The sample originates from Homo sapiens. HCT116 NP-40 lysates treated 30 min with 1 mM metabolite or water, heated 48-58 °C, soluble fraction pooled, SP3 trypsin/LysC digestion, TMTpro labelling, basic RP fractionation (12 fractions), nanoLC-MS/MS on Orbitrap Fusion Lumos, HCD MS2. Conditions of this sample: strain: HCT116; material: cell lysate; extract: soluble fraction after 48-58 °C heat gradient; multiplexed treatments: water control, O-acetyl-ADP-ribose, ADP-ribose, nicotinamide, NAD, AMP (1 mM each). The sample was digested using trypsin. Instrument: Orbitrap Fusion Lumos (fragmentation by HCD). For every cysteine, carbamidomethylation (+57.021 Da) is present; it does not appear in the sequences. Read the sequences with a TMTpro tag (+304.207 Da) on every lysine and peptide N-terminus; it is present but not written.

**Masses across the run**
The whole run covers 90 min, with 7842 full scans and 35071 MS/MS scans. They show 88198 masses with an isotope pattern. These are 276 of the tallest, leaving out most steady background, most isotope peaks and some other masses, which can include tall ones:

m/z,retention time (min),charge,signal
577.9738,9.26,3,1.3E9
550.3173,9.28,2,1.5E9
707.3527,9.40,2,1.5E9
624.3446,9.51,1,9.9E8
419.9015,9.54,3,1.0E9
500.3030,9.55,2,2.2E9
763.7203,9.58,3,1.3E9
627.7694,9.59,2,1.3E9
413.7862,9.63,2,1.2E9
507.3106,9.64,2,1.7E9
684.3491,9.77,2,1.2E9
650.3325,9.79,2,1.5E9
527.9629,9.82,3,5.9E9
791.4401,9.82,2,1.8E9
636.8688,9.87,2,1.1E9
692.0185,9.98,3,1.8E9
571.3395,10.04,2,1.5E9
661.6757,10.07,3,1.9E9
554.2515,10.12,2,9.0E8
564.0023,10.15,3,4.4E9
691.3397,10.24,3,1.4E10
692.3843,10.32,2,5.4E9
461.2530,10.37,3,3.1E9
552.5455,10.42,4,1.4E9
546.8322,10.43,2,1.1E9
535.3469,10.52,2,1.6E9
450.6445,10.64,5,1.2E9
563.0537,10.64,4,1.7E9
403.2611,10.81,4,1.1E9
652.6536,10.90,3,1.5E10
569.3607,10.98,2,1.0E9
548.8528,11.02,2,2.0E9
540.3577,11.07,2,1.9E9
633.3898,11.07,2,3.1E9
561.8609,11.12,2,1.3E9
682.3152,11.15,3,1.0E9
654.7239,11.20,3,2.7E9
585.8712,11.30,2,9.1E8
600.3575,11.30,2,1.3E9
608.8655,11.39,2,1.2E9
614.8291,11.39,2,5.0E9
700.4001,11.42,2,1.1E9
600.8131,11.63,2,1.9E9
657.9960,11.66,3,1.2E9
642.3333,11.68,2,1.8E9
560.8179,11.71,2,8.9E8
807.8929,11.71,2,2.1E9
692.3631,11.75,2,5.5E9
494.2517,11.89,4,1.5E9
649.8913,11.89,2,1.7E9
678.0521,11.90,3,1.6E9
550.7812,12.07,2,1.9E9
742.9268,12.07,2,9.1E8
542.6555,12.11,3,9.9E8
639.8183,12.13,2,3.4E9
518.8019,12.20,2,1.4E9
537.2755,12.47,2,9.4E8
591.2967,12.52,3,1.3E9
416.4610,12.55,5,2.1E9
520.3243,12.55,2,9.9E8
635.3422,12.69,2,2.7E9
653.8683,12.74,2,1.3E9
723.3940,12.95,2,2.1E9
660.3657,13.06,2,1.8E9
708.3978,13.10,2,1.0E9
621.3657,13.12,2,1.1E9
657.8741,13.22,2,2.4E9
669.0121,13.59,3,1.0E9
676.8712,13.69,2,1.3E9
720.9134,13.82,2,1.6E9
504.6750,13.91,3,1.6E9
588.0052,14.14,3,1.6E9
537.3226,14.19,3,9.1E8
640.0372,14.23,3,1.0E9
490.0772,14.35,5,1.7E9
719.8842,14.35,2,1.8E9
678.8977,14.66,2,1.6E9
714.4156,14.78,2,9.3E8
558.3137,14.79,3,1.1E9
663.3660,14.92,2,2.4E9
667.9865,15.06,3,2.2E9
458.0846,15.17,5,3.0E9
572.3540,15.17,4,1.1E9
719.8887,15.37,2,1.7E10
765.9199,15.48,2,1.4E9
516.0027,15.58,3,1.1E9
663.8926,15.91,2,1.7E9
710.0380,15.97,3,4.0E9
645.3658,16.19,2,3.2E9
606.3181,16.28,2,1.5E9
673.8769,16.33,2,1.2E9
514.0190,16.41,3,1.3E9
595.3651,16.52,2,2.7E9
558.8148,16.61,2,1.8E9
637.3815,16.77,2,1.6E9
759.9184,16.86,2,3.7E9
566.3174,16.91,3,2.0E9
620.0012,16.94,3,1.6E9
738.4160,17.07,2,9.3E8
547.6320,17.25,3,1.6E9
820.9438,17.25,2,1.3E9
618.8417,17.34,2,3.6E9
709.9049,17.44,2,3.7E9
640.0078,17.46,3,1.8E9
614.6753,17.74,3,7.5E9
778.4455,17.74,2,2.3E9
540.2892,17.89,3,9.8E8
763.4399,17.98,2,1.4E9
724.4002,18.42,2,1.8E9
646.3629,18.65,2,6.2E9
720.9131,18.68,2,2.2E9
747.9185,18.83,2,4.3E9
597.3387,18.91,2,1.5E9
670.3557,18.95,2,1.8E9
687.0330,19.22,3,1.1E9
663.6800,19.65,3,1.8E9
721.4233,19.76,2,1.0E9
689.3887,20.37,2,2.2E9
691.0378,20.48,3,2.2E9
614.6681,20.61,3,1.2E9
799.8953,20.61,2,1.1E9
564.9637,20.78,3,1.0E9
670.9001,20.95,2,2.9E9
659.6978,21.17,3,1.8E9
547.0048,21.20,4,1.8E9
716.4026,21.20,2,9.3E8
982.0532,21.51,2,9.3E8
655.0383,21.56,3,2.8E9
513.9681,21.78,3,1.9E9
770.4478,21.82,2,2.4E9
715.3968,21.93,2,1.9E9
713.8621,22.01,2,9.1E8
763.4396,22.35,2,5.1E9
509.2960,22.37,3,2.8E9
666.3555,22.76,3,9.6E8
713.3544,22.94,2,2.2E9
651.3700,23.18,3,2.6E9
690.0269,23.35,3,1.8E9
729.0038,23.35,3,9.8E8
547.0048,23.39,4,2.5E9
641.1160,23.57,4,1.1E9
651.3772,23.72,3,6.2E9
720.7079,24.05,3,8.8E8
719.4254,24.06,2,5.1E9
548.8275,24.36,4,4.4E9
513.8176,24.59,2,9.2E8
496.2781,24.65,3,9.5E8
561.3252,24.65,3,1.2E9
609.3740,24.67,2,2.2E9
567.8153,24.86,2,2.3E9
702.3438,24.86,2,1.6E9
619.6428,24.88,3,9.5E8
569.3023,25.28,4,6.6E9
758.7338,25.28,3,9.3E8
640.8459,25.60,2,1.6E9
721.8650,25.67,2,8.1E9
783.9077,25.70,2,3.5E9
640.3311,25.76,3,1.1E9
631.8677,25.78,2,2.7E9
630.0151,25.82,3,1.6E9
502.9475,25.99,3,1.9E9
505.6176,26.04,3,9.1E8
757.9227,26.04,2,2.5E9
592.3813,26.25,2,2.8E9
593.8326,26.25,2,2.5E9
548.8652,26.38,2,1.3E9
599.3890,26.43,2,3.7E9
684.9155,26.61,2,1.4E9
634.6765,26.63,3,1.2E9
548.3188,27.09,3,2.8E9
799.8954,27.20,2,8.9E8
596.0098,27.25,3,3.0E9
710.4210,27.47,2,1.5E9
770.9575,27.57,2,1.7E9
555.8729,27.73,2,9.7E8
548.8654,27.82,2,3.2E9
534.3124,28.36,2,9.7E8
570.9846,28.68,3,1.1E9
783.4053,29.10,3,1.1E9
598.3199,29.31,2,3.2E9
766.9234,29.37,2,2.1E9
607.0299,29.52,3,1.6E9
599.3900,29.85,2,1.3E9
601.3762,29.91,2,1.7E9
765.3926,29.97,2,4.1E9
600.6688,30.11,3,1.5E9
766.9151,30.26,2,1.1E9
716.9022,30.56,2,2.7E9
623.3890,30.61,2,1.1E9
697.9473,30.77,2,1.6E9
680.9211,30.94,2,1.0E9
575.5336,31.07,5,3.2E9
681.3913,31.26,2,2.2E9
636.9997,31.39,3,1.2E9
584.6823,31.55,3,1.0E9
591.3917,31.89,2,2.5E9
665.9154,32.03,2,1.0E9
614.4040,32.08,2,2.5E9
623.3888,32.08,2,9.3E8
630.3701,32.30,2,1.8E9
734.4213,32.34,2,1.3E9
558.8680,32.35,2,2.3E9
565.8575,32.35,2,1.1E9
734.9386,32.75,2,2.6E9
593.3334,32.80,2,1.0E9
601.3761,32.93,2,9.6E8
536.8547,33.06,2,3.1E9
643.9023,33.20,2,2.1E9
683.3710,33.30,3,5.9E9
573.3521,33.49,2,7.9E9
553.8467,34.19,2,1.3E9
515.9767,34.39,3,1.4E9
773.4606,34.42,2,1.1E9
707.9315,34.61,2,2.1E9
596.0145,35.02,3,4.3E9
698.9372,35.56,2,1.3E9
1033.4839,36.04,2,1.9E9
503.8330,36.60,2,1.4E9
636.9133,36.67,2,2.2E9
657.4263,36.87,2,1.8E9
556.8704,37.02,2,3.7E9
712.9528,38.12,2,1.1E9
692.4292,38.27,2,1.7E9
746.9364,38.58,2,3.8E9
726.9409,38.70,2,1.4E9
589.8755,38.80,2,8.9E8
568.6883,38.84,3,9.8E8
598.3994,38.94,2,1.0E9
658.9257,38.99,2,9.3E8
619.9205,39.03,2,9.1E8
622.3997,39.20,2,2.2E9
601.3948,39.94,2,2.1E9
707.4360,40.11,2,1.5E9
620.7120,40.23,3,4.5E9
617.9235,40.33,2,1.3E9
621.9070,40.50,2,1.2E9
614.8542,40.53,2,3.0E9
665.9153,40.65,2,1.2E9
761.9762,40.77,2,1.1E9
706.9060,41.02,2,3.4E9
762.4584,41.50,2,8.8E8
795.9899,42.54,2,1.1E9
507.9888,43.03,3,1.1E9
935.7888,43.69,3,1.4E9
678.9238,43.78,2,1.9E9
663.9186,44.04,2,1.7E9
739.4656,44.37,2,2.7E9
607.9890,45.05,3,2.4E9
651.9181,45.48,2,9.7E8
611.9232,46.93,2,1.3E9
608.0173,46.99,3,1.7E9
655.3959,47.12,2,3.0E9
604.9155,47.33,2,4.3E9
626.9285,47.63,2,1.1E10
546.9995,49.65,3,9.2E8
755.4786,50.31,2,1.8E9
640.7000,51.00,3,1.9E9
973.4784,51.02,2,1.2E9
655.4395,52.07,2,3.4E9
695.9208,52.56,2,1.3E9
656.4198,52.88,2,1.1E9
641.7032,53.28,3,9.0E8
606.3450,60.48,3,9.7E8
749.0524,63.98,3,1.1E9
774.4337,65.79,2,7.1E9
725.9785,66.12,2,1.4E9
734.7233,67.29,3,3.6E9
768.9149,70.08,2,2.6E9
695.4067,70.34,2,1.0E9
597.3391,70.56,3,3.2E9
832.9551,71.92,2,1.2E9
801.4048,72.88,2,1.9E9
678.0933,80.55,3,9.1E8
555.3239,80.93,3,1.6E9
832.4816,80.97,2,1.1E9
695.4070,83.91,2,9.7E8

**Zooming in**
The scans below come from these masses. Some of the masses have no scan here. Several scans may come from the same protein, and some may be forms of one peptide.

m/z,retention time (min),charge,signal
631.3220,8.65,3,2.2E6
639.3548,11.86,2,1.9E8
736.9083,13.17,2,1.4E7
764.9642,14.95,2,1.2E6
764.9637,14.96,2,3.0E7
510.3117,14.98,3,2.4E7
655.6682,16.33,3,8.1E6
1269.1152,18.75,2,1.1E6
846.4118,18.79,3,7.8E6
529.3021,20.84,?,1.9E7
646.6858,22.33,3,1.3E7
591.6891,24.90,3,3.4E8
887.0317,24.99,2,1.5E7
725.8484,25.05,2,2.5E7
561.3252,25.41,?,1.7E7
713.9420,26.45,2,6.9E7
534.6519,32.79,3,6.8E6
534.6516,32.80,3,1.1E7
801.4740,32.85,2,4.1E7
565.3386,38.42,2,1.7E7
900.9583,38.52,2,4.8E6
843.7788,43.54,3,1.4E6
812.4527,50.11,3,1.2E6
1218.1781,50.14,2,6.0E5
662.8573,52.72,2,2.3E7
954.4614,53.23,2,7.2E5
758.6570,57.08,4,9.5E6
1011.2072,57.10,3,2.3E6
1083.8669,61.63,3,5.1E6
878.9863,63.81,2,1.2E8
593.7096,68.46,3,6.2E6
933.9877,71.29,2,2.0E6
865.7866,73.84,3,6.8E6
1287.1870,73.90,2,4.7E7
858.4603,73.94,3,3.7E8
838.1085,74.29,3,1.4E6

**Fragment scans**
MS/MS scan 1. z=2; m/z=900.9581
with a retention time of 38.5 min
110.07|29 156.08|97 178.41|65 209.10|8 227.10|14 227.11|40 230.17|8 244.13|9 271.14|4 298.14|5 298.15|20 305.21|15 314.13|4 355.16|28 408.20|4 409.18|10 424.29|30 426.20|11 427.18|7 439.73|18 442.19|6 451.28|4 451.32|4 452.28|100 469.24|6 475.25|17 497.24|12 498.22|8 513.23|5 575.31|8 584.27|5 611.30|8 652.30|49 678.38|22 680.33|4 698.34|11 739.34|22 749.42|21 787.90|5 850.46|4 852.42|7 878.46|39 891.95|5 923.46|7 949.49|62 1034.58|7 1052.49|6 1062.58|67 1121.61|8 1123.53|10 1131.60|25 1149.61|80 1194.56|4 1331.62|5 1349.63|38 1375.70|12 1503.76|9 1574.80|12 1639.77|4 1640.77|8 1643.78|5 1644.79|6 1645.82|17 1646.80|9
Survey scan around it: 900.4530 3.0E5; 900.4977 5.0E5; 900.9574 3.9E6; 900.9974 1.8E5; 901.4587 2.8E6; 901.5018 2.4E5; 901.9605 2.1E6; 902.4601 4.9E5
Peptide candidates:
* FPEAEALSPEQAAH (confidence 0.99)
Source protein: DNA excision repair protein ERCC-6-like (ERCC6L, Q2NKX8)
Fragment ions: [(452.28, "b1"), (156.08, "y1"), (1149.61, "b8"), (1062.58, "b7"), (949.49, "b6"), (652.30, "y6"), (227.11, "y2"), (878.46, "b5"), (1349.63, "y13"), (424.29, "a1"), (110.07, "Imm-H"), (355.16, "PEQ internal"), (1131.60, "b8-H2O"), (678.38, "b3"), (739.34, "y7"), (749.42, "b4"), (298.15, "y3"), (305.21, "intact tag"), (227.10, "PE internal"), (497.24, "PEQAA internal"), (1375.70, "b10"), (1574.80, "b12"), (426.20, "PEQA internal"), (1123.53, "y11"), (409.18, "y4-NH3"), (1503.76, "b11"), (498.22, "PEAEA internal"), (611.30, "PEAEAL internal"), (1121.61, "a8"), (209.10, "y2-H2O"), (923.46, "y9"), (1034.58, "a7"), (427.18, "PEAE internal"), (852.42, "y8"), (442.19, "SPEQ internal"), (1052.49, "y10"), (1331.62, "y13-H2O"), (891.95, "parent-H2O^2"), (298.14, "PEA internal"), (314.13, "SPE internal"), (408.20, "y4-H2O"), (850.46, "a5"), (271.14, "QAA internal")]

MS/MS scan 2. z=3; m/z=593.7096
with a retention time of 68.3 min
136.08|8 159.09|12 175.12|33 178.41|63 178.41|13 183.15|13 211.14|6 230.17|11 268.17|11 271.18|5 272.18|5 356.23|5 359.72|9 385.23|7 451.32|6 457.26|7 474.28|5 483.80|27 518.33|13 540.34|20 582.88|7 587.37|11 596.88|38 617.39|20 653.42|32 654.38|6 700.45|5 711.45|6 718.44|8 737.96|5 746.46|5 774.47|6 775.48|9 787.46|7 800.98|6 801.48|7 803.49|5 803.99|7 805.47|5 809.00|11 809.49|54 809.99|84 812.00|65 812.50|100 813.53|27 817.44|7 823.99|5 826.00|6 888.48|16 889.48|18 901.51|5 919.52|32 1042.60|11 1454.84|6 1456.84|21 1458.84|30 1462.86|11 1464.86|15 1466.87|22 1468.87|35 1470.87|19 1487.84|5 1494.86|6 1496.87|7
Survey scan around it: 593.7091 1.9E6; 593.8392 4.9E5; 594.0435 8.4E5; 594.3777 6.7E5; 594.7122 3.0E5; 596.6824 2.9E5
Peptide candidates:
* KNDLIIWIR (confidence 0.99)
Source protein: DNA excision repair protein ERCC-6-like (ERCC6L, Q2NKX8)
Fragment ions: [(596.88, "b5^2"), (175.12, "y1"), (653.42, "b6^2"), (813.53, "y6"), (483.80, "b3^2"), (540.34, "b4^2"), (159.09, "Imm-W"), (1042.60, "y8"), (587.37, "y4"), (457.26, "y3-NH3"), (700.45, "y5"), (271.18, "y2-NH3"), (474.28, "y3"), (737.96, "b7-NH3^2"), (746.46, "b7^2")]

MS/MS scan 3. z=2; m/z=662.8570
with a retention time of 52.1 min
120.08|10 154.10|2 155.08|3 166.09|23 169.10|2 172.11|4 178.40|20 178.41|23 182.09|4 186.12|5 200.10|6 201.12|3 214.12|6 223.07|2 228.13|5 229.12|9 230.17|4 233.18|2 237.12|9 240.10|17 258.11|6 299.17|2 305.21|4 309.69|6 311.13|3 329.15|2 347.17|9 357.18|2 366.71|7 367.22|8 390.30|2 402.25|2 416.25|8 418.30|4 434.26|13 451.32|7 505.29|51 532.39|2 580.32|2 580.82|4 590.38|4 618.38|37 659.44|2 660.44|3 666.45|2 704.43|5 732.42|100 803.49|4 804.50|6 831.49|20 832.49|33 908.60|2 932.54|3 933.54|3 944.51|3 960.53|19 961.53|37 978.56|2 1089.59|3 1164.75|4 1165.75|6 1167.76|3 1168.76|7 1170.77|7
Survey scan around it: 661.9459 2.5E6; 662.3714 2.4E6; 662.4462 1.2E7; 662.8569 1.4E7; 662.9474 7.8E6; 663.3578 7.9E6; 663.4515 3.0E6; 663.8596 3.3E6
Peptide candidates:
* EAINVEQAF (confidence 0.99)
Source protein: Ras-related protein Rab-7a (RAB7A, P51149)
Fragment ions: [(732.42, "b4"), (505.29, "b2"), (618.38, "b3"), (166.09, "y1"), (831.49, "b5"), (960.53, "b6"), (240.10, "EQ-H2O internal"), (434.26, "b1"), (120.08, "Imm-F"), (347.17, "y3-H2O"), (237.12, "y2"), (229.12, "VE internal"), (200.10, "QA internal"), (258.11, "EQ internal"), (214.12, "NV internal"), (186.12, "NV-CO internal"), (704.43, "a4"), (228.13, "IN internal"), (590.38, "a3"), (172.11, "QA-CO internal"), (803.49, "a5"), (305.21, "intact tag"), (311.13, "EQA-H2O internal"), (201.12, "VE-CO internal"), (932.54, "a6"), (299.17, "AIN internal"), (329.15, "EQA internal"), (357.18, "VEQ internal")]

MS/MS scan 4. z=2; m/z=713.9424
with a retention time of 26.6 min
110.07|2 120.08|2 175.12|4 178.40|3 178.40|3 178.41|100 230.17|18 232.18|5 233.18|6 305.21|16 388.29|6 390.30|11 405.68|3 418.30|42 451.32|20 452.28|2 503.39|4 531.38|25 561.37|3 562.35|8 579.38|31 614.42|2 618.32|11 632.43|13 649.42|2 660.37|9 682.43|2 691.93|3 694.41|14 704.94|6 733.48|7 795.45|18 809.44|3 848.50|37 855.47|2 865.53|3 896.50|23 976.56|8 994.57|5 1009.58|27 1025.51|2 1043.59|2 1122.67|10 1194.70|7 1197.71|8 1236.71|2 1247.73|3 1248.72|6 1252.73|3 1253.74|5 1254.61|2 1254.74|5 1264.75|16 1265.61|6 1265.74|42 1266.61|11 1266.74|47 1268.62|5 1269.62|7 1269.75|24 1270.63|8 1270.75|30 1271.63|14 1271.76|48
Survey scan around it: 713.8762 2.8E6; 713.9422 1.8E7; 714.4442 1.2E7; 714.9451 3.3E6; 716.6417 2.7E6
Peptide candidates:
* LLTTDQK (confidence 0.99)
Source protein: DNA damage-binding protein 2 (DDB2, Q92466)
Fragment ions: [(418.30, "b1"), (848.50, "b5"), (579.38, "y2"), (1009.58, "y6"), (531.38, "b2"), (896.50, "y5"), (451.32, "y1"), (795.45, "y4"), (305.21, "intact tag"), (694.41, "y3"), (632.43, "b3"), (390.30, "a1"), (562.35, "y2-NH3"), (976.56, "b6"), (733.48, "b4"), (704.94, "parent-H2O^2"), (503.39, "a2"), (561.37, "y2-H2O"), (614.42, "b3-H2O")]

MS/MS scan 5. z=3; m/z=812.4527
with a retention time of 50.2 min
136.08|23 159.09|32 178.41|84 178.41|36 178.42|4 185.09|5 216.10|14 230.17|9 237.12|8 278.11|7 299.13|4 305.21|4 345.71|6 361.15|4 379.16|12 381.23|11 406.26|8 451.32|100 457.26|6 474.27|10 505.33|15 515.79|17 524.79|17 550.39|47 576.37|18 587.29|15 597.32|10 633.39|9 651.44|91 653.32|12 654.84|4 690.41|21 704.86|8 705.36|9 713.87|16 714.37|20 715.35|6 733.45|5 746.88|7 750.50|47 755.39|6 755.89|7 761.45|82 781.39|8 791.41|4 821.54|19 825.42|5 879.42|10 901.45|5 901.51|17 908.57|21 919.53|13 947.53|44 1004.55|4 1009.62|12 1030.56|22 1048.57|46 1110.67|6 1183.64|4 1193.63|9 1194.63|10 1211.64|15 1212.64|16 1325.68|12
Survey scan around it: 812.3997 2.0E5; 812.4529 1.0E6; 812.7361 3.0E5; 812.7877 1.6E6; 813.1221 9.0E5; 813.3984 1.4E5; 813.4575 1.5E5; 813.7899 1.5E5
Peptide candidates:
* TVAGGAWTYNTTSAVTVK (confidence 0.99)
Source protein: Large ribosomal subunit protein eL43 (RPL37A, P61513)
Fragment ions: [(451.32, "y1"), (651.44, "y3"), (761.45, "b6"), (550.39, "y2"), (750.50, "y4"), (1048.57, "b8"), (947.53, "b7"), (159.09, "Imm-W"), (136.08, "Imm-Y"), (1030.56, "b8-H2O"), (690.41, "b5"), (908.57, "y6"), (821.54, "y5"), (576.37, "b3"), (1212.64, "b9+i"), (505.33, "b2"), (1211.64, "b9"), (216.10, "NT internal"), (919.53, "a7"), (1009.62, "y7"), (1325.68, "b10"), (379.16, "TYN internal"), (1194.63, "b9-H2O+i"), (633.39, "b4"), (1193.63, "b9-H2O"), (406.26, "b1"), (278.11, "YN internal"), (1110.67, "y8"), (733.45, "a6"), (305.21, "intact tag"), (1183.64, "a9"), (361.15, "TYN-H2O internal")]

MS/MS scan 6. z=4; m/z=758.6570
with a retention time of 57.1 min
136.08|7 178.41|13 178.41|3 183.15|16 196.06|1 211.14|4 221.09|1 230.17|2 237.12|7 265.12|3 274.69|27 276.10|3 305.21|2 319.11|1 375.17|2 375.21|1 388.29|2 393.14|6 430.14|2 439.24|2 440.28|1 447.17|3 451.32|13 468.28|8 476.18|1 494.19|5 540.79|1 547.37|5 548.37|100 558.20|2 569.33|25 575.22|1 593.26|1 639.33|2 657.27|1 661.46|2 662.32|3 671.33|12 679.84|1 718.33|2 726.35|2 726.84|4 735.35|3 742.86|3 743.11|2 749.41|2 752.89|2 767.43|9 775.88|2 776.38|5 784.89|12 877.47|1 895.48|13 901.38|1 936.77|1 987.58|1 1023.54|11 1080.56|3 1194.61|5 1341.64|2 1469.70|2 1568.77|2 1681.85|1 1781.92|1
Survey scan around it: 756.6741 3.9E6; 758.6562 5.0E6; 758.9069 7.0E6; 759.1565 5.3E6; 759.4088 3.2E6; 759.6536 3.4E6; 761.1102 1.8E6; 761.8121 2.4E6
Peptide candidates:
* YTPTQQGNM(ox)QVLVTYGGDPIPK (confidence 0.99)
Source protein: Filamin-B (FLNB, O75369)
Fragment ions: [(548.37, "y2"), (274.69, "y2^2"), (569.33, "b2"), (183.15, "PI-CO internal"), (895.48, "b5"), (451.32, "y1"), (1023.54, "b6"), (767.43, "b4"), (468.28, "b1"), (136.08, "Imm-Y"), (237.12, "TY-CO internal"), (393.14, "YGGD internal"), (1194.61, "b8"), (211.14, "PI internal"), (1080.56, "b7"), (276.10, "M(ox)Q internal"), (265.12, "TY internal"), (447.17, "QGNM(ox) internal"), (305.21, "intact tag"), (1568.77, "b11"), (1341.64, "b9"), (661.46, "y3"), (749.41, "b4-H2O"), (375.17, "M(ox)QV internal"), (1469.70, "b10"), (877.47, "b5-H2O"), (440.28, "a1"), (987.58, "y7"), (221.09, "YG internal"), (319.11, "GNM(ox) internal"), (1681.85, "b12")]

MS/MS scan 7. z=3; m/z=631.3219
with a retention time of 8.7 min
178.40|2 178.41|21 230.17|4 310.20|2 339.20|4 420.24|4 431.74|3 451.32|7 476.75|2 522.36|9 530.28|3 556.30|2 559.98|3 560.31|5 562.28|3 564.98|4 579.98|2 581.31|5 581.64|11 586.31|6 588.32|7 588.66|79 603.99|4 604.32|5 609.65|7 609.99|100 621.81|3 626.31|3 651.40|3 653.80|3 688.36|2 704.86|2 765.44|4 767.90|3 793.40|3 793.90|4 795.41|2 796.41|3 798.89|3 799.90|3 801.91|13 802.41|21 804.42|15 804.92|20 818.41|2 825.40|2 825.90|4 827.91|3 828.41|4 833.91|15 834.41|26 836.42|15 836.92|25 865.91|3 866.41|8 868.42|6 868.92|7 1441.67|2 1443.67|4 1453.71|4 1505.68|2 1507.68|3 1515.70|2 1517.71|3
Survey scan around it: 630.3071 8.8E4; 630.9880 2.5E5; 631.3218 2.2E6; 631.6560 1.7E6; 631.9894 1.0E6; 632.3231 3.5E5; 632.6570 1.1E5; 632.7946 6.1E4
Peptide candidates:
* DREM(ox)QM(ox)NEAK (confidence 0.90)
Source protein: Autophagy-related protein 16-1 (ATG16L1, Q676U5)
Fragment ions: [(609.99, "parent-CH4SO^3"), (834.41, "b4-H2O"), (522.36, "y2"), (451.32, "y1"), (765.44, "y4"), (420.24, "b1"), (651.40, "y3"), (688.36, "b3-NH3")]

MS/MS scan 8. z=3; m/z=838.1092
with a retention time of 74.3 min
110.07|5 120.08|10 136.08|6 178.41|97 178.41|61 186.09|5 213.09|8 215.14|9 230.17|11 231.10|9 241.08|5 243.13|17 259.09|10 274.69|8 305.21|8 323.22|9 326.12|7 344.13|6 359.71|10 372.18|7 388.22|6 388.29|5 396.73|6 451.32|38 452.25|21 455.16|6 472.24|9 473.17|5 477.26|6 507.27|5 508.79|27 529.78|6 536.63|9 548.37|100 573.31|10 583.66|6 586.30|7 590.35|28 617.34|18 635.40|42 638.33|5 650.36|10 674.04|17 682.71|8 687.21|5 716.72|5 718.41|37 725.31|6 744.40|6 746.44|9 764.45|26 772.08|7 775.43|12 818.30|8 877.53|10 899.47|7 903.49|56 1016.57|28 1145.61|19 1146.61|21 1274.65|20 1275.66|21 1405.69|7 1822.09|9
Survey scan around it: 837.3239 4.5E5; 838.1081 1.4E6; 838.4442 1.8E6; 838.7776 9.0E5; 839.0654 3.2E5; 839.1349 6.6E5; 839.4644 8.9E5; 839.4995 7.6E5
Peptide candidates:
* DGLQGQLEEMTELESPK (confidence 0.99)
Source protein: Keratinocyte-associated protein 3 (KRTCAP3, Q53RY4) (or a close relative)
Fragment ions: [(548.37, "y2"), (903.49, "b6"), (635.40, "y3"), (451.32, "y1"), (718.41, "b4"), (1016.57, "b7"), (590.35, "b3"), (764.45, "y4"), (1146.61, "b8+i"), (1275.66, "b9+i"), (1274.65, "b9"), (1145.61, "b8"), (243.13, "LE internal"), (775.43, "b5"), (877.53, "y5"), (259.09, "EE internal"), (215.14, "LE-CO internal"), (231.10, "TE internal"), (746.44, "y4-H2O"), (213.09, "TE-H2O internal"), (274.69, "y2^2"), (305.21, "intact tag"), (372.18, "LEE internal"), (1405.69, "b10"), (477.26, "b2"), (186.09, "QG internal"), (241.08, "EE-H2O internal")]

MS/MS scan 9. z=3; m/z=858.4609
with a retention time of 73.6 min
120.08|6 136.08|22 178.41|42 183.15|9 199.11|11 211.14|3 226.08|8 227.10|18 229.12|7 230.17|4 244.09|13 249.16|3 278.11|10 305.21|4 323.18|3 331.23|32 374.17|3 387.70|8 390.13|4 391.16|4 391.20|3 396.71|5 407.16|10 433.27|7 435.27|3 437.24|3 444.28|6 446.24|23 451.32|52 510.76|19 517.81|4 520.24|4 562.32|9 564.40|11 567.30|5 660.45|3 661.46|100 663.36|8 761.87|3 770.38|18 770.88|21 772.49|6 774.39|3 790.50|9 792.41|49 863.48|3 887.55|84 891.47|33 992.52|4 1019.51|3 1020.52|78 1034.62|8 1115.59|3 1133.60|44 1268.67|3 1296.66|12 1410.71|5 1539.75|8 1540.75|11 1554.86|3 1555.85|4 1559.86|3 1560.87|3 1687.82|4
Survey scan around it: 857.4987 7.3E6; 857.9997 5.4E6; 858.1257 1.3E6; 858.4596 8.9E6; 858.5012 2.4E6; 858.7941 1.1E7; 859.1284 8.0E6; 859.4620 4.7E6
Peptide candidates:
* QETEVELYNEFPEPIK (confidence 0.99)
Source protein: Ras-related protein Rab-7a (RAB7A, P51149)
Fragment ions: [(661.46, "y3"), (887.55, "y5"), (1020.52, "b6"), (451.32, "y1"), (792.41, "b4"), (1133.60, "b7"), (891.47, "b5"), (331.23, "y3^2"), (136.08, "Imm-Y"), (227.10, "PE internal"), (244.09, "NE internal"), (1296.66, "b8"), (199.11, "PE-CO internal"), (1540.75, "b10+i"), (564.40, "y2"), (407.16, "YNE internal"), (278.11, "YN internal"), (183.15, "PI-CO internal"), (790.50, "y4"), (562.32, "b2"), (1034.62, "y6"), (226.08, "NE-H2O internal"), (1539.75, "b10"), (663.36, "b3"), (433.27, "b1"), (229.12, "EV internal"), (772.49, "y4-H2O"), (444.28, "y5^2"), (120.08, "Imm-F"), (1410.71, "b9"), (517.81, "y6^2"), (520.24, "ELYN internal"), (305.21, "intact tag"), (992.52, "a6"), (391.16, "NEF internal"), (374.17, "EFP internal"), (863.48, "a5"), (435.27, "y5-H2O^2"), (1115.59, "b7-H2O"), (774.39, "b4-H2O"), (211.14, "PI internal"), (391.20, "LYN internal"), (437.24, "PEPI internal"), (1268.67, "a8")]

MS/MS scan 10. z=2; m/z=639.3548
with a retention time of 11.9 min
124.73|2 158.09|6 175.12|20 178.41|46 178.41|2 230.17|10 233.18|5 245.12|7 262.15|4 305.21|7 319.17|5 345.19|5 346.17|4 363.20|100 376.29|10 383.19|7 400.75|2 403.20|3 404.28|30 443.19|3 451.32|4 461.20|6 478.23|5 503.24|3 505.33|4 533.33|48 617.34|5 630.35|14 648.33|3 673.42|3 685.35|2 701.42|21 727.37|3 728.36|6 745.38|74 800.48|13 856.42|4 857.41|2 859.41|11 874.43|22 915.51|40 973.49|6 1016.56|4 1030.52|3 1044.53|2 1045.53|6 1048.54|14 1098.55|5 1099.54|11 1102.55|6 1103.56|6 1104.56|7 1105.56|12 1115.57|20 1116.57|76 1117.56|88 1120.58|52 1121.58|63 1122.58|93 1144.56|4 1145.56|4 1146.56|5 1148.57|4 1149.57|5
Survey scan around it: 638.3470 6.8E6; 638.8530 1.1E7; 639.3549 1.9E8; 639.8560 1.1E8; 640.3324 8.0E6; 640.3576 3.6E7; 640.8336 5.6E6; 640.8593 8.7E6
Peptide candidates:
* VEPAVDTSR (confidence 0.99)
Source protein: Filamin-B (FLNB, O75369)
Fragment ions: [(363.20, "y3"), (745.38, "y7"), (533.33, "b2"), (915.51, "b6"), (404.28, "b1"), (874.43, "y8"), (701.42, "b4"), (175.12, "y1"), (630.35, "parent-H2O^2"), (800.48, "b5"), (376.29, "a1"), (305.21, "intact tag"), (383.19, "PAVD internal"), (245.12, "y2-NH3"), (728.36, "y7-NH3"), (158.09, "y1-NH3"), (461.20, "y4-NH3"), (478.23, "y4"), (345.19, "y3-H2O"), (262.15, "y2"), (346.17, "y3-NH3"), (1016.56, "b7"), (856.42, "y8-H2O"), (505.33, "a2"), (727.37, "y7-H2O"), (648.33, "y6"), (673.42, "a4"), (857.41, "y8-NH3")]

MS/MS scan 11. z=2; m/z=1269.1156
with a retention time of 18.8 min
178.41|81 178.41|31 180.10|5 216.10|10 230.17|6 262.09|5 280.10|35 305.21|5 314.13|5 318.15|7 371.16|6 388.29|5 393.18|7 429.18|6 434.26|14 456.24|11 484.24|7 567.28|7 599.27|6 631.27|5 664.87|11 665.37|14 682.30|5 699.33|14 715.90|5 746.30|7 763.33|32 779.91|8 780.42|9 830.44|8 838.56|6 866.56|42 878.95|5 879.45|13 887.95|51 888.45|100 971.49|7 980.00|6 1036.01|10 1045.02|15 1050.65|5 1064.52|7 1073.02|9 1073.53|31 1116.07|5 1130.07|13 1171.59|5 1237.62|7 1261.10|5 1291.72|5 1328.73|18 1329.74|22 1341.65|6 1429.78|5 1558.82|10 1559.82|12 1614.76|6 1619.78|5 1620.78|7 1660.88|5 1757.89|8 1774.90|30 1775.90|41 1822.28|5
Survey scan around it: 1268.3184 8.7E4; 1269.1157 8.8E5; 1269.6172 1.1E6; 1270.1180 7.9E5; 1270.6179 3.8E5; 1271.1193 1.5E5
Peptide candidates:
* EKPSYDTETDPSEGLM(ox)N (confidence 0.99)
Source protein: Calcyclin-binding protein (CACYBP, Q9HB71)
Fragment ions: [(888.45, "b10^2+i"), (887.95, "b10^2"), (866.56, "b2"), (1775.90, "b10+i"), (280.10, "y2"), (763.33, "y7"), (1774.90, "b10"), (1329.74, "b6+i"), (1328.73, "b6"), (699.33, "y7-CH4SO"), (434.26, "b1"), (1559.82, "b8+i"), (1558.82, "b8"), (216.10, "y2-CH4SO"), (1036.01, "b13-NH3^2"), (780.42, "b8^2+i"), (1073.02, "b14^2"), (830.44, "b9^2"), (779.91, "b8^2"), (746.30, "y7-NH3"), (484.24, "PSEGL internal"), (318.15, "GLM(ox) internal"), (393.18, "y3"), (371.16, "PSEG internal"), (838.56, "a2"), (980.00, "b12^2"), (878.95, "b10-H2O^2"), (305.21, "intact tag"), (631.27, "PSEGLM(ox) internal"), (314.13, "TDP internal"), (1429.78, "b7"), (1050.65, "b4"), (262.09, "y2-H2O")]

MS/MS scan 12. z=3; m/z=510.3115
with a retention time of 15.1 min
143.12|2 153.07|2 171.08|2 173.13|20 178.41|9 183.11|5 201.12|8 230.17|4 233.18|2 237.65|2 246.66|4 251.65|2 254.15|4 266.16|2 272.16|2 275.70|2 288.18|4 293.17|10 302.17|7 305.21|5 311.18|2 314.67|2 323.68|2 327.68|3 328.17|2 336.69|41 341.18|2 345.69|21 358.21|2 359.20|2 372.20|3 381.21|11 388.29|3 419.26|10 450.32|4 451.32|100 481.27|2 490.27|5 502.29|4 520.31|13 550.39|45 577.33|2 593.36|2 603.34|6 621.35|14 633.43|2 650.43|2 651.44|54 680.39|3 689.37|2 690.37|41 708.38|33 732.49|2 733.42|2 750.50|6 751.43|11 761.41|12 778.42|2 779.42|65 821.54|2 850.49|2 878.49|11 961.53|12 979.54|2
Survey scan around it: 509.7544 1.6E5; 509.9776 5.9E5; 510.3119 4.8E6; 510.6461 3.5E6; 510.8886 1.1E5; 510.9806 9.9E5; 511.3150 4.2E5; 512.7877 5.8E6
Compared with scan 5, this peptide measures about 906.42 Da lighter. The peaks in common include scan 5's y1, y2, y3, y4 and y5. Shifted by that mass: scan 5's b10 to 419.26 (b1 here).
Peptide candidates:
* NTTSAVTVK (confidence 0.99)
Source protein: Large ribosomal subunit protein eL43 (RPL37A, P61513)
Fragment ions: [(451.32, "y1"), (779.42, "b5"), (651.44, "y3"), (550.39, "y2"), (690.37, "b4-H2O"), (708.38, "b4"), (173.13, "VT-CO internal"), (621.35, "b3"), (520.31, "b2"), (961.53, "b7-H2O"), (761.41, "b5-H2O"), (751.43, "a5"), (878.49, "b6"), (419.26, "b1"), (201.12, "VT internal"), (750.50, "y4"), (603.34, "b3-H2O"), (183.11, "VT-H2O internal"), (305.21, "intact tag"), (254.15, "AVT-H2O internal"), (502.29, "b2-H2O"), (680.39, "a4"), (979.54, "b7"), (272.16, "AVT internal"), (633.43, "y3-H2O"), (359.20, "TSAV internal"), (275.70, "y2^2"), (850.49, "a6"), (732.49, "y4-H2O"), (821.54, "y5"), (593.36, "a3")]

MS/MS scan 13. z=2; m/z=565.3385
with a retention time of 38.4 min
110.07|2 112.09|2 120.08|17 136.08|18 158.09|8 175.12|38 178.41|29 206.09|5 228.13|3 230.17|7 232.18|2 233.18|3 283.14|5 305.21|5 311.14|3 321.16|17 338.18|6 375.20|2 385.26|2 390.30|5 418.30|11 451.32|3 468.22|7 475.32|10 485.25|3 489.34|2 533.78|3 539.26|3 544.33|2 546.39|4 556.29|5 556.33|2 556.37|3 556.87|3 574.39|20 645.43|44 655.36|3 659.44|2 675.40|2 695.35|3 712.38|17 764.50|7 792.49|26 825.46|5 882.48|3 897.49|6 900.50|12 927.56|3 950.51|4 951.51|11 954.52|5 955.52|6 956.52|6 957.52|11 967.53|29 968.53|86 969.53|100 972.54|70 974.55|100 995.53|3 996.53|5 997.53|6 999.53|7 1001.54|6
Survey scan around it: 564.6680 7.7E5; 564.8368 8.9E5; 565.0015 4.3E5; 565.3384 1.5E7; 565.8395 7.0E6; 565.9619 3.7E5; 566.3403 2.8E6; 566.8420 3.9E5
Peptide candidates:
* LGVAFYR (confidence 0.99)
Source protein: Ras-related protein Rab-7a (RAB7A, P51149)
Fragment ions: [(645.43, "b4"), (175.12, "y1"), (792.49, "b5"), (574.39, "b3"), (136.08, "Imm-Y"), (712.38, "y6"), (120.08, "Imm-F"), (321.16, "y2-NH3"), (418.30, "b1"), (475.32, "b2"), (158.09, "y1-NH3"), (468.22, "y3-NH3"), (764.50, "a5"), (338.18, "y2"), (390.30, "a1"), (556.29, "y4"), (305.21, "intact tag"), (546.39, "a3"), (485.25, "y3"), (695.35, "y6-NH3"), (655.36, "y5"), (228.13, "GVA internal"), (539.26, "y4-NH3"), (556.33, "parent-H2O^2"), (112.09, "Imm-R-NH3"), (375.20, "GVAF internal")]

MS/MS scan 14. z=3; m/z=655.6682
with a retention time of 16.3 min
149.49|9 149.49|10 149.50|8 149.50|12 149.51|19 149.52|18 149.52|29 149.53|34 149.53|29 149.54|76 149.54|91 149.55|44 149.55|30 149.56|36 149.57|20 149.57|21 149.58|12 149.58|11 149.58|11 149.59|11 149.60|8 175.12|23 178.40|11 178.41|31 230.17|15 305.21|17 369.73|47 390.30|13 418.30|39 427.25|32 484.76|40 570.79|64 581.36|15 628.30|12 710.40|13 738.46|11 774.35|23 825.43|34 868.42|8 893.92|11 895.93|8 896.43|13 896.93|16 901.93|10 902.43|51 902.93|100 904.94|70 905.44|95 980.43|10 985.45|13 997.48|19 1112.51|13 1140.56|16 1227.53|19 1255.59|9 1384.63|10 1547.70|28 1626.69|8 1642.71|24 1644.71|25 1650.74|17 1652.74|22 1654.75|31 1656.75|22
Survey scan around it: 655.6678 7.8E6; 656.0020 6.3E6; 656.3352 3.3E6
Peptide candidates:
* IYEDGDDDMKR (confidence 0.99)
Source protein: Calcyclin-binding protein (CACYBP, Q9HB71)
Fragment ions: [(570.79, "y7^2"), (369.73, "y3^2"), (484.76, "y5^2"), (418.30, "b1"), (825.43, "b4"), (427.25, "y4^2"), (1547.70, "y10"), (175.12, "y1"), (774.35, "y10^2"), (997.48, "b6"), (1227.53, "b8"), (305.21, "intact tag"), (1140.56, "y7"), (581.36, "b2"), (710.40, "b3"), (390.30, "a1"), (1112.51, "b7"), (628.30, "y8^2"), (738.46, "y3"), (1384.63, "y9"), (1255.59, "y8")]

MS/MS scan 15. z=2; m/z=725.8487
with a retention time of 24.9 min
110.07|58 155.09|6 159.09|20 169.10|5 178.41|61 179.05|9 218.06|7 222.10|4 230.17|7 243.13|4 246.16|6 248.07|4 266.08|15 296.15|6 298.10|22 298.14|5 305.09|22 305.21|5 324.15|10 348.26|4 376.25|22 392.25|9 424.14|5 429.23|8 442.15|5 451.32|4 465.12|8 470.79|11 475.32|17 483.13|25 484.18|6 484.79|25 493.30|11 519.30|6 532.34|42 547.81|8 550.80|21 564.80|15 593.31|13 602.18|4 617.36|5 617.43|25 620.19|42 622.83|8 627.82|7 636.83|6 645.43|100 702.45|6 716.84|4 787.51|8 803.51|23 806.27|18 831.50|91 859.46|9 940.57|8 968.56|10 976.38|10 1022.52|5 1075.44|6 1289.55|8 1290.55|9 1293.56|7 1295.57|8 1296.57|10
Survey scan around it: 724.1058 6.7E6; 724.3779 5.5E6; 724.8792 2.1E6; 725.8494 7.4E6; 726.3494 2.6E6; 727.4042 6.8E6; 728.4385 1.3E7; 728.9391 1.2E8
Peptide candidates:
* AVGIWHCGSC (confidence 0.99)
Source protein: Large ribosomal subunit protein eL43 (RPL37A, P61513)
Fragment ions: [(645.43, "b4"), (831.50, "b5"), (110.07, "Imm-H"), (532.34, "b3"), (620.19, "y5"), (617.43, "a4"), (484.79, "b6^2"), (483.13, "y4"), (803.51, "a5"), (298.10, "HC internal"), (305.09, "y3-H2O"), (376.25, "b1"), (159.09, "Imm-W"), (806.27, "y6"), (475.32, "b2"), (266.08, "y2"), (564.80, "b7^2"), (593.31, "b8^2"), (968.56, "b6"), (976.38, "y8"), (324.15, "WH internal"), (179.05, "y1"), (940.57, "a6"), (465.12, "y4-H2O"), (218.06, "CG internal"), (627.82, "b9-H2O^2"), (484.18, "WHC internal"), (1075.44, "y9"), (636.83, "b9^2"), (296.15, "WH-CO internal"), (442.15, "HCGS internal"), (305.21, "intact tag"), (248.07, "y2-H2O"), (348.26, "a1"), (602.18, "y5-H2O"), (716.84, "parent-H2O^2")]

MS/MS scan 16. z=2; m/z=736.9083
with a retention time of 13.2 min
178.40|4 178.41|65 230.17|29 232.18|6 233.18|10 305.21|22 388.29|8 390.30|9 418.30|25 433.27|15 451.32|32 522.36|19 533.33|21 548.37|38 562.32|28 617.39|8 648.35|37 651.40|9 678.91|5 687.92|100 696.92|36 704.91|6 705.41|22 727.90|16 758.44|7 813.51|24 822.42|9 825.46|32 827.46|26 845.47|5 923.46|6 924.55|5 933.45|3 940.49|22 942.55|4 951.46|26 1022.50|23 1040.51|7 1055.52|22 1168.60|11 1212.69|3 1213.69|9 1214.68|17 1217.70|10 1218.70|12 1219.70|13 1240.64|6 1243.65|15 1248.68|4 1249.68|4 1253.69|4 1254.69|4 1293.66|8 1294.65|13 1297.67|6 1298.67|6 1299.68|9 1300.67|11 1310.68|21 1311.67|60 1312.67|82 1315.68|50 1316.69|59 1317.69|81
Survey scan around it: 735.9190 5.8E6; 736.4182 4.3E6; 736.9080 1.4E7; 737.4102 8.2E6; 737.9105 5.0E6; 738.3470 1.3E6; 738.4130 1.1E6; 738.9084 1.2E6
Peptide candidates:
* LDDSSEAK (confidence 0.99)
Source protein: DNA excision repair protein ERCC-6-like (ERCC6L, Q2NKX8)
Fragment ions: [(648.35, "b3"), (451.32, "y1"), (825.46, "y5"), (951.46, "b6"), (418.30, "b1"), (1022.50, "b7"), (1055.52, "y7"), (940.49, "y6"), (305.21, "intact tag"), (533.33, "b2"), (522.36, "y2"), (727.90, "parent-H2O^2"), (822.42, "b5"), (651.40, "y3"), (390.30, "a1"), (923.46, "y6-NH3"), (933.45, "b6-H2O")]

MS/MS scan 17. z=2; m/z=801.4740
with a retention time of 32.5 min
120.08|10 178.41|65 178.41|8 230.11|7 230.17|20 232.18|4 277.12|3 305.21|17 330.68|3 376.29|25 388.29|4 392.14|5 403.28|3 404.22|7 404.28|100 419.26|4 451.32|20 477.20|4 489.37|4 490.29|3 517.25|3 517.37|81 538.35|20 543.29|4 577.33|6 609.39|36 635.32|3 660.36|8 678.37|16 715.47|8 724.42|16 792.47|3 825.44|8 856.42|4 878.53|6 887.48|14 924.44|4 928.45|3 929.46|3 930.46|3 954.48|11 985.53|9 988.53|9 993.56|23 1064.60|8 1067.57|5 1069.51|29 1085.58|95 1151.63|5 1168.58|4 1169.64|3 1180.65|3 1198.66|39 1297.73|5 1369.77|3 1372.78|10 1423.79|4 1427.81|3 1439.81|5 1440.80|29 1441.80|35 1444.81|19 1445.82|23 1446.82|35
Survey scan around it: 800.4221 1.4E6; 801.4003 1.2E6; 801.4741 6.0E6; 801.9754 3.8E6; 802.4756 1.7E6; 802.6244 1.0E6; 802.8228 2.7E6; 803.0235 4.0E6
Peptide candidates:
* VLPTYDASK (confidence 0.99)
Source protein: Filamin-B (FLNB, O75369)
Fragment ions: [(404.28, "b1"), (1085.58, "y7"), (517.37, "b2"), (1198.66, "y8"), (609.39, "y3"), (376.29, "a1"), (993.56, "b6"), (451.32, "y1"), (538.35, "y2"), (305.21, "intact tag"), (724.42, "y4"), (887.48, "y5"), (988.53, "y6"), (715.47, "b4"), (1064.60, "b7"), (878.53, "b5"), (1067.57, "y7-H2O"), (1151.63, "b8"), (489.37, "a2"), (543.29, "y7^2"), (477.20, "PTYD internal"), (792.47, "parent-H2O^2"), (1180.65, "y8-H2O")]

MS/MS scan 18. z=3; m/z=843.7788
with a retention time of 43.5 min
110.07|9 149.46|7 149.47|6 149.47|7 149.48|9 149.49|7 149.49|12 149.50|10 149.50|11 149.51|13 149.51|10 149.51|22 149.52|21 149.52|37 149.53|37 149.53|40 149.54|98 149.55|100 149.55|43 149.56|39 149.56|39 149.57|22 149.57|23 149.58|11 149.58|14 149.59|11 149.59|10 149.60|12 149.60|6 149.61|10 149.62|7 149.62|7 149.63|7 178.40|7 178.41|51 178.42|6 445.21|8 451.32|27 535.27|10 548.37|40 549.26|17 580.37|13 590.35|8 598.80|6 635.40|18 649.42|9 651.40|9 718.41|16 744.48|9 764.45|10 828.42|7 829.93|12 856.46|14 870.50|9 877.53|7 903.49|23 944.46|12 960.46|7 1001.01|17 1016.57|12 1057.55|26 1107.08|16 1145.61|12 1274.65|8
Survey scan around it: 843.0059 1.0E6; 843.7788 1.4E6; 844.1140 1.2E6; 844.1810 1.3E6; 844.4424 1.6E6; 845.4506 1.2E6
Peptide candidates:
* DGLQGQLEEM(ox)TELESPK as its M+1 isotope (confidence 0.99)
Source protein: Keratinocyte-associated protein 3 (KRTCAP3, Q53RY4) (or a close relative)
Fragment ions: [(548.37, "y2"), (451.32, "y1"), (903.49, "b6"), (635.40, "y3"), (718.41, "b4"), (1016.57, "b7"), (1145.61, "b8"), (764.45, "y4"), (590.35, "b3"), (1274.65, "b9"), (877.53, "y5")]

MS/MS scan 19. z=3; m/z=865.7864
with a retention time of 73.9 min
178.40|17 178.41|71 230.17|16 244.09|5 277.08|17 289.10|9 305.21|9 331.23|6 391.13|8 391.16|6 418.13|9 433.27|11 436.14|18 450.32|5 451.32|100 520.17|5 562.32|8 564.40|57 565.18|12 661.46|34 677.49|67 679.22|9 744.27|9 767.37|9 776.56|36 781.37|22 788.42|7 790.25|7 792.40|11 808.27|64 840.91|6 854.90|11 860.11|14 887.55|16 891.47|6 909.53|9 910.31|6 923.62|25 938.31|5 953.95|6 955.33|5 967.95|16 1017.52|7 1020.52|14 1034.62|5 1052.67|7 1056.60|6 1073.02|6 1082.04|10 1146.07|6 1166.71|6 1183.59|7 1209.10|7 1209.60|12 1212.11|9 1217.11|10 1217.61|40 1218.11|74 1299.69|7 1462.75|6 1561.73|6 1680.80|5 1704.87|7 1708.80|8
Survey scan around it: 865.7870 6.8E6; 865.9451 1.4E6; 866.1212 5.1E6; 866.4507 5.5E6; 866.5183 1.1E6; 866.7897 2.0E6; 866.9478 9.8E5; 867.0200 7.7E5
Relative to scan 9, this peptide measures about 21.98 Da heavier. Recurring here: scan 9's b5, b6, y1, y2, y3, y3^2, y5 and y6. Moved by the same mass: scan 9's b10 to 1561.73.
Peptide candidates:
* QETEVELYNEFPEPIK with a sodium ion in place of a proton (+21.982 Da); the site is not settled (confidence 0.90)
Source protein: Ras-related protein Rab-7a (RAB7A, P51149)
Fragment ions: [(451.32, "y1"), (564.40, "y2"), (661.46, "y3"), (887.55, "y5"), (860.11, "parent-NH3^3"), (1020.52, "b6"), (433.27, "b1"), (792.40, "b4"), (1082.04, "y15^2"), (305.21, "intact tag"), (1708.80, "b11"), (562.32, "b2"), (1299.69, "y8"), (788.42, "y10^2"), (1704.87, "y11"), (1017.52, "y14^2"), (1462.75, "y9"), (331.23, "y3^2"), (891.47, "b5"), (1561.73, "b10"), (1680.80, "a11"), (1034.62, "y6")]

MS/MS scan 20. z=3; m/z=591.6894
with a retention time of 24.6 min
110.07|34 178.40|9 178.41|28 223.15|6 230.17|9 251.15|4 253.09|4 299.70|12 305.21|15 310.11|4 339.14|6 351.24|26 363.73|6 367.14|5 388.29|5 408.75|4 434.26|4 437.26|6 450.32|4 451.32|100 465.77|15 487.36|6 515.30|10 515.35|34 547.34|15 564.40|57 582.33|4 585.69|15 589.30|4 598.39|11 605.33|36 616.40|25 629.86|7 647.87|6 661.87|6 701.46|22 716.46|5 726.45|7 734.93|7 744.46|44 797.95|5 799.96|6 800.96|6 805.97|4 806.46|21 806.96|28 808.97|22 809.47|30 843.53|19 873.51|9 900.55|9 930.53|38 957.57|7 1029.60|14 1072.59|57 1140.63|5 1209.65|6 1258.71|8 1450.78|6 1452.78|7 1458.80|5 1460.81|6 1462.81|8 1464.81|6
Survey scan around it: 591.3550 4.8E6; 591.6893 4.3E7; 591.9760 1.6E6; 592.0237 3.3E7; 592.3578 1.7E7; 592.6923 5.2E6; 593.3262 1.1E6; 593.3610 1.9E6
Peptide candidates:
* PLTQVGGDHIK (confidence 0.99)
Source protein: Filamin-B (FLNB, O75369)
Fragment ions: [(451.32, "y1"), (564.40, "y2"), (1072.59, "b8"), (744.46, "b4"), (930.53, "y6"), (605.33, "b9^2"), (515.35, "b2"), (110.07, "Imm-H"), (351.24, "y3^2"), (616.40, "b3"), (701.46, "y3"), (843.53, "b5"), (585.69, "parent-H2O^3"), (305.21, "intact tag"), (465.77, "y6^2"), (1029.60, "y7"), (598.39, "b3-H2O"), (515.30, "y7^2"), (900.55, "b6"), (873.51, "y5"), (1258.71, "y9"), (726.45, "b4-H2O"), (957.57, "b7"), (629.86, "y9^2"), (223.15, "HI-CO internal"), (1209.65, "b9"), (661.87, "b10^2"), (487.36, "a2"), (437.26, "y5^2"), (367.14, "GGDH internal"), (716.46, "a4"), (1140.63, "y8-NH3"), (408.75, "y4^2"), (253.09, "DH internal"), (251.15, "HI internal"), (310.11, "GDH internal")]

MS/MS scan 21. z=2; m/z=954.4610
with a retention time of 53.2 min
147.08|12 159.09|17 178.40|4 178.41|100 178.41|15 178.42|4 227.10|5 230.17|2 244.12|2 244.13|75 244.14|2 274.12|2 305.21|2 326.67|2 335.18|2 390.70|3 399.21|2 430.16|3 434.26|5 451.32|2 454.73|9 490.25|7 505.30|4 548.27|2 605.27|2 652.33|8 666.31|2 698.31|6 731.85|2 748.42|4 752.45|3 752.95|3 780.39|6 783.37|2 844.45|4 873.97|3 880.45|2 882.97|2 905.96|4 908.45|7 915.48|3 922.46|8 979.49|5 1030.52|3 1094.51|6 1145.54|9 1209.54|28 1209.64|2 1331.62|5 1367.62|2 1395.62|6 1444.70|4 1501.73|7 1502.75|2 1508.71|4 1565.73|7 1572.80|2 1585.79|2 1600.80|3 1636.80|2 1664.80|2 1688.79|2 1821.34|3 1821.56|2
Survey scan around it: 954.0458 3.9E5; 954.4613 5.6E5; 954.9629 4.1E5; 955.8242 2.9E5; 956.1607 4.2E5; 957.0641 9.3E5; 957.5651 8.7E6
Peptide candidates:
* EAM(ox)QQADDWLGVPQ (confidence 0.99)
Source protein: Filamin-B (FLNB, O75369) (or a close relative)
Fragment ions: [(244.13, "y2"), (1209.54, "b8"), (159.09, "Imm-W"), (147.08, "y1"), (1145.54, "b8-CH4SO"), (652.33, "b3"), (922.46, "parent-CH4SO^2"), (908.45, "b5"), (1501.73, "b11-CH4SO"), (1565.73, "b11"), (780.39, "b4"), (1395.62, "b9"), (1094.51, "b7"), (227.10, "y2-NH3"), (979.49, "b6"), (1331.62, "b9-CH4SO"), (434.26, "b1"), (844.45, "b5-CH4SO"), (1444.70, "b10-CH4SO"), (505.30, "b2"), (1508.71, "b10"), (1030.52, "b7-CH4SO"), (1600.80, "b12-CH4SO"), (430.16, "QADD internal"), (915.48, "b6-CH4SO"), (1664.80, "b12"), (1636.80, "a12"), (880.45, "a5"), (305.21, "intact tag"), (1367.62, "a9")]

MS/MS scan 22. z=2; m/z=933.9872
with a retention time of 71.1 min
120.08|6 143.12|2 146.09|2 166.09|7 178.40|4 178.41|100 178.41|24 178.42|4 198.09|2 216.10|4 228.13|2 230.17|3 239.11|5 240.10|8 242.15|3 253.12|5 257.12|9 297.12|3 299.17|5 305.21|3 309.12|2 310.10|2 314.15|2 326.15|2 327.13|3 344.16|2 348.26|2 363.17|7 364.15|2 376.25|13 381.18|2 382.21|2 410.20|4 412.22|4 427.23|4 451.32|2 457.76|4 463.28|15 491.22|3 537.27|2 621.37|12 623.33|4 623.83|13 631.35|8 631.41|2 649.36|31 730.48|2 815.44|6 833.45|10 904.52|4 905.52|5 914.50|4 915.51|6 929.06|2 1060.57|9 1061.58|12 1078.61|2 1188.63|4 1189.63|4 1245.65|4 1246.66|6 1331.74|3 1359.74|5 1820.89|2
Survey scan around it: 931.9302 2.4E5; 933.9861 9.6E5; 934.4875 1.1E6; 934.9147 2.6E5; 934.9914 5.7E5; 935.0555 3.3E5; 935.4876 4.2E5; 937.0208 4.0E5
Peptide candidates:
* ASWPSVQQGLQQSF (confidence 0.99)
Source protein: DNA damage-binding protein 2 (DDB2, Q92466)
Fragment ions: [(649.36, "b3"), (463.28, "b2"), (376.25, "b1"), (621.37, "a3"), (833.45, "b5"), (1060.57, "b7"), (631.35, "b3-H2O"), (363.17, "y3-H2O"), (166.09, "y1"), (815.44, "b5-H2O"), (120.08, "Imm-F"), (299.17, "QGL internal"), (253.12, "y2"), (914.50, "b6-H2O"), (427.23, "QQGL internal"), (412.22, "PSVQ internal"), (1189.63, "b8+i"), (1188.63, "b8"), (1245.65, "b9"), (491.22, "y4-H2O"), (305.21, "intact tag"), (381.18, "y3"), (326.15, "QQS-H2O internal"), (364.15, "y3-NH3"), (344.16, "QQS internal"), (348.26, "a1"), (314.15, "QQG internal")]

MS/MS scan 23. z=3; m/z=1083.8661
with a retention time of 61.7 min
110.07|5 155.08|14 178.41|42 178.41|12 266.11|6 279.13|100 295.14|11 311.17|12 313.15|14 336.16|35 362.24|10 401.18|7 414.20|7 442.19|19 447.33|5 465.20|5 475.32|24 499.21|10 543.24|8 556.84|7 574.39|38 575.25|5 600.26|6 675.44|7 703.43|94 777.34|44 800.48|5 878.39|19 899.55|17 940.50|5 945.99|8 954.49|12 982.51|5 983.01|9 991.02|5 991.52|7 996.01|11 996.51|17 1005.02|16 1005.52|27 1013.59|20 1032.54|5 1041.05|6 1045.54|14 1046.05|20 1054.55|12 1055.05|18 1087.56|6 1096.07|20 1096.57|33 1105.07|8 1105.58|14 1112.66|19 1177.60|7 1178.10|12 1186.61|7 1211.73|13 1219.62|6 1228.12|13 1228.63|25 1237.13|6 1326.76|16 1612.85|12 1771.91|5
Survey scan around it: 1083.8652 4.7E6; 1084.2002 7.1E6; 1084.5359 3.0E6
Peptide candidates:
* GLVEPVNVVDNGDGTHTVTYTPSQEGPY (confidence 0.99)
Source protein: Filamin-B (FLNB, O75369)
Fragment ions: [(279.13, "y2"), (703.43, "b4"), (777.34, "y7"), (574.39, "b3"), (336.16, "y3"), (1096.57, "b19-NH3^2"), (1005.52, "b17^2+i"), (1228.63, "b21-NH3^2"), (475.32, "b2"), (1013.59, "b7"), (1096.07, "b19-H2O^2"), (1046.05, "b18-NH3^2"), (1112.66, "b8"), (878.39, "y8"), (442.19, "PSQE internal"), (1055.05, "b18^2+i"), (899.55, "b6"), (996.51, "b17-NH3^2"), (1005.02, "b17^2"), (1326.76, "b10"), (1105.58, "b19^2+i"), (155.08, "GP internal"), (313.15, "PSQ internal"), (1045.54, "b18-H2O^2"), (1228.12, "b21-H2O^2"), (1211.73, "b9"), (1178.10, "b20-NH3^2"), (1054.55, "b18^2"), (954.49, "b16^2"), (1612.85, "b13"), (311.17, "PVN internal"), (996.01, "b17-H2O^2"), (295.14, "PSQ-H2O internal"), (362.24, "b1"), (499.21, "PSQEG internal"), (945.99, "b16-NH3^2"), (1105.07, "b19^2"), (1186.61, "b20^2"), (414.20, "TPSQ internal"), (1177.60, "b20-H2O^2"), (675.44, "a4"), (1237.13, "b21^2"), (110.07, "Imm-H"), (575.25, "y5-H2O"), (447.33, "a2"), (465.20, "y4"), (800.48, "b5")]

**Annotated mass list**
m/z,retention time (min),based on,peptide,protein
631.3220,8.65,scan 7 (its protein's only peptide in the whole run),DREM(ox)QM(ox)NEAK,ATG16L1 (rests on one peptide)
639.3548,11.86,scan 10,VEPAVDTSR,FLNB
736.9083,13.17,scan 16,LDDSSEAK,ERCC6L
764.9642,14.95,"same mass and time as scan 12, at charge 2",NTTSAVTVK,RPL37A
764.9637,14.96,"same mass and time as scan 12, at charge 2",NTTSAVTVK,RPL37A
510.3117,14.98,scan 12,NTTSAVTVK,RPL37A
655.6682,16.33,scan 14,IYEDGDDDMKR,CACYBP
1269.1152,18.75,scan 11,EKPSYDTETDPSEGLM(ox)N,CACYBP
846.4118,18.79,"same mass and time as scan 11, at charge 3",EKPSYDTETDPSEGLM(ox)N,CACYBP
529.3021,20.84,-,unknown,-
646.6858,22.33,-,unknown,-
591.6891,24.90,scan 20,PLTQVGGDHIK,FLNB
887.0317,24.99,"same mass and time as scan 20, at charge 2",PLTQVGGDHIK,FLNB
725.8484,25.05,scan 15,AVGIWHCGSC,RPL37A
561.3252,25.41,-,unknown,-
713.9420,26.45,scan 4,LLTTDQK,DDB2
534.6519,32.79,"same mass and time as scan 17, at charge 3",VLPTYDASK,FLNB
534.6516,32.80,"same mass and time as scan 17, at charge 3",VLPTYDASK,FLNB
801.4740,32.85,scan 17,VLPTYDASK,FLNB
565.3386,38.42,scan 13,LGVAFYR,RAB7A
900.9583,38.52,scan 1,FPEAEALSPEQAAH,ERCC6L
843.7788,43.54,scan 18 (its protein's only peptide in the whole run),DGLQGQLEEM(ox)TELESPK as its M+1 isotope,KRTCAP3 (or a close relative) (rests on one peptide)
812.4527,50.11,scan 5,TVAGGAWTYNTTSAVTVK,RPL37A
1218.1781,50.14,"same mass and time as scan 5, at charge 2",TVAGGAWTYNTTSAVTVK,RPL37A
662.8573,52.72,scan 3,EAINVEQAF,RAB7A
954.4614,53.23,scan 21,EAM(ox)QQADDWLGVPQ,FLNB (or a close relative)
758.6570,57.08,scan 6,YTPTQQGNM(ox)QVLVTYGGDPIPK,FLNB
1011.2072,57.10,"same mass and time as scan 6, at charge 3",YTPTQQGNM(ox)QVLVTYGGDPIPK,FLNB
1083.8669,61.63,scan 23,GLVEPVNVVDNGDGTHTVTYTPSQEGPY,FLNB
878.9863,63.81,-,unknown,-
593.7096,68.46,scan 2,KNDLIIWIR,ERCC6L
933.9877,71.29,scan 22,ASWPSVQQGLQQSF,DDB2
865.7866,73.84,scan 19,QETEVELYNEFPEPIK with a sodium ion in place of a proton (+21.982 Da); the site is not settled,RAB7A
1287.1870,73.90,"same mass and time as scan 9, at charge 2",QETEVELYNEFPEPIK,RAB7A
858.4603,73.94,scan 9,QETEVELYNEFPEPIK,RAB7A
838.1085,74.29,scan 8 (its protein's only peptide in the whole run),DGLQGQLEEMTELESPK,KRTCAP3 (or a close relative) (rests on one peptide)

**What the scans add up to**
- Scans 1, 2 and 16: 3 peptides of DNA excision repair protein ERCC-6-like (ERCC6L, Q2NKX8). These scans cover residues 7-20, 364-372 and 1114-1121 of its 1250 residues.
- Scans 3, 9, 13 and 19: 3 peptides of Ras-related protein Rab-7a (RAB7A, P51149). These scans cover residues 73-79, 158-166 and 176-191 of its 207 residues.
- Scans 4 and 22: 2 peptides of DNA damage-binding protein 2 (DDB2, Q92466). These scans cover residues 81-94 and 303-309 of its 427 residues.
- Scans 5, 12 and 15: 3 peptides of Large ribosomal subunit protein eL43 (RPL37A, P61513). These scans cover residues 51-60 and 63-80 of its 92 residues.
- Scans 6, 10, 17, 20, 21 and 23: 6 peptides of Filamin-B (FLNB, O75369). These scans cover residues 200-213, 910-931, 1222-1230, 1257-1267, 1464-1491 and 1511-1519 of its 2602 residues. 1 of the peptides could also come from a close relative.
- Scans 11 and 14: 2 peptides of Calcyclin-binding protein (CACYBP, Q9HB71). These scans cover residues 177-193 and 198-208 of its 228 residues.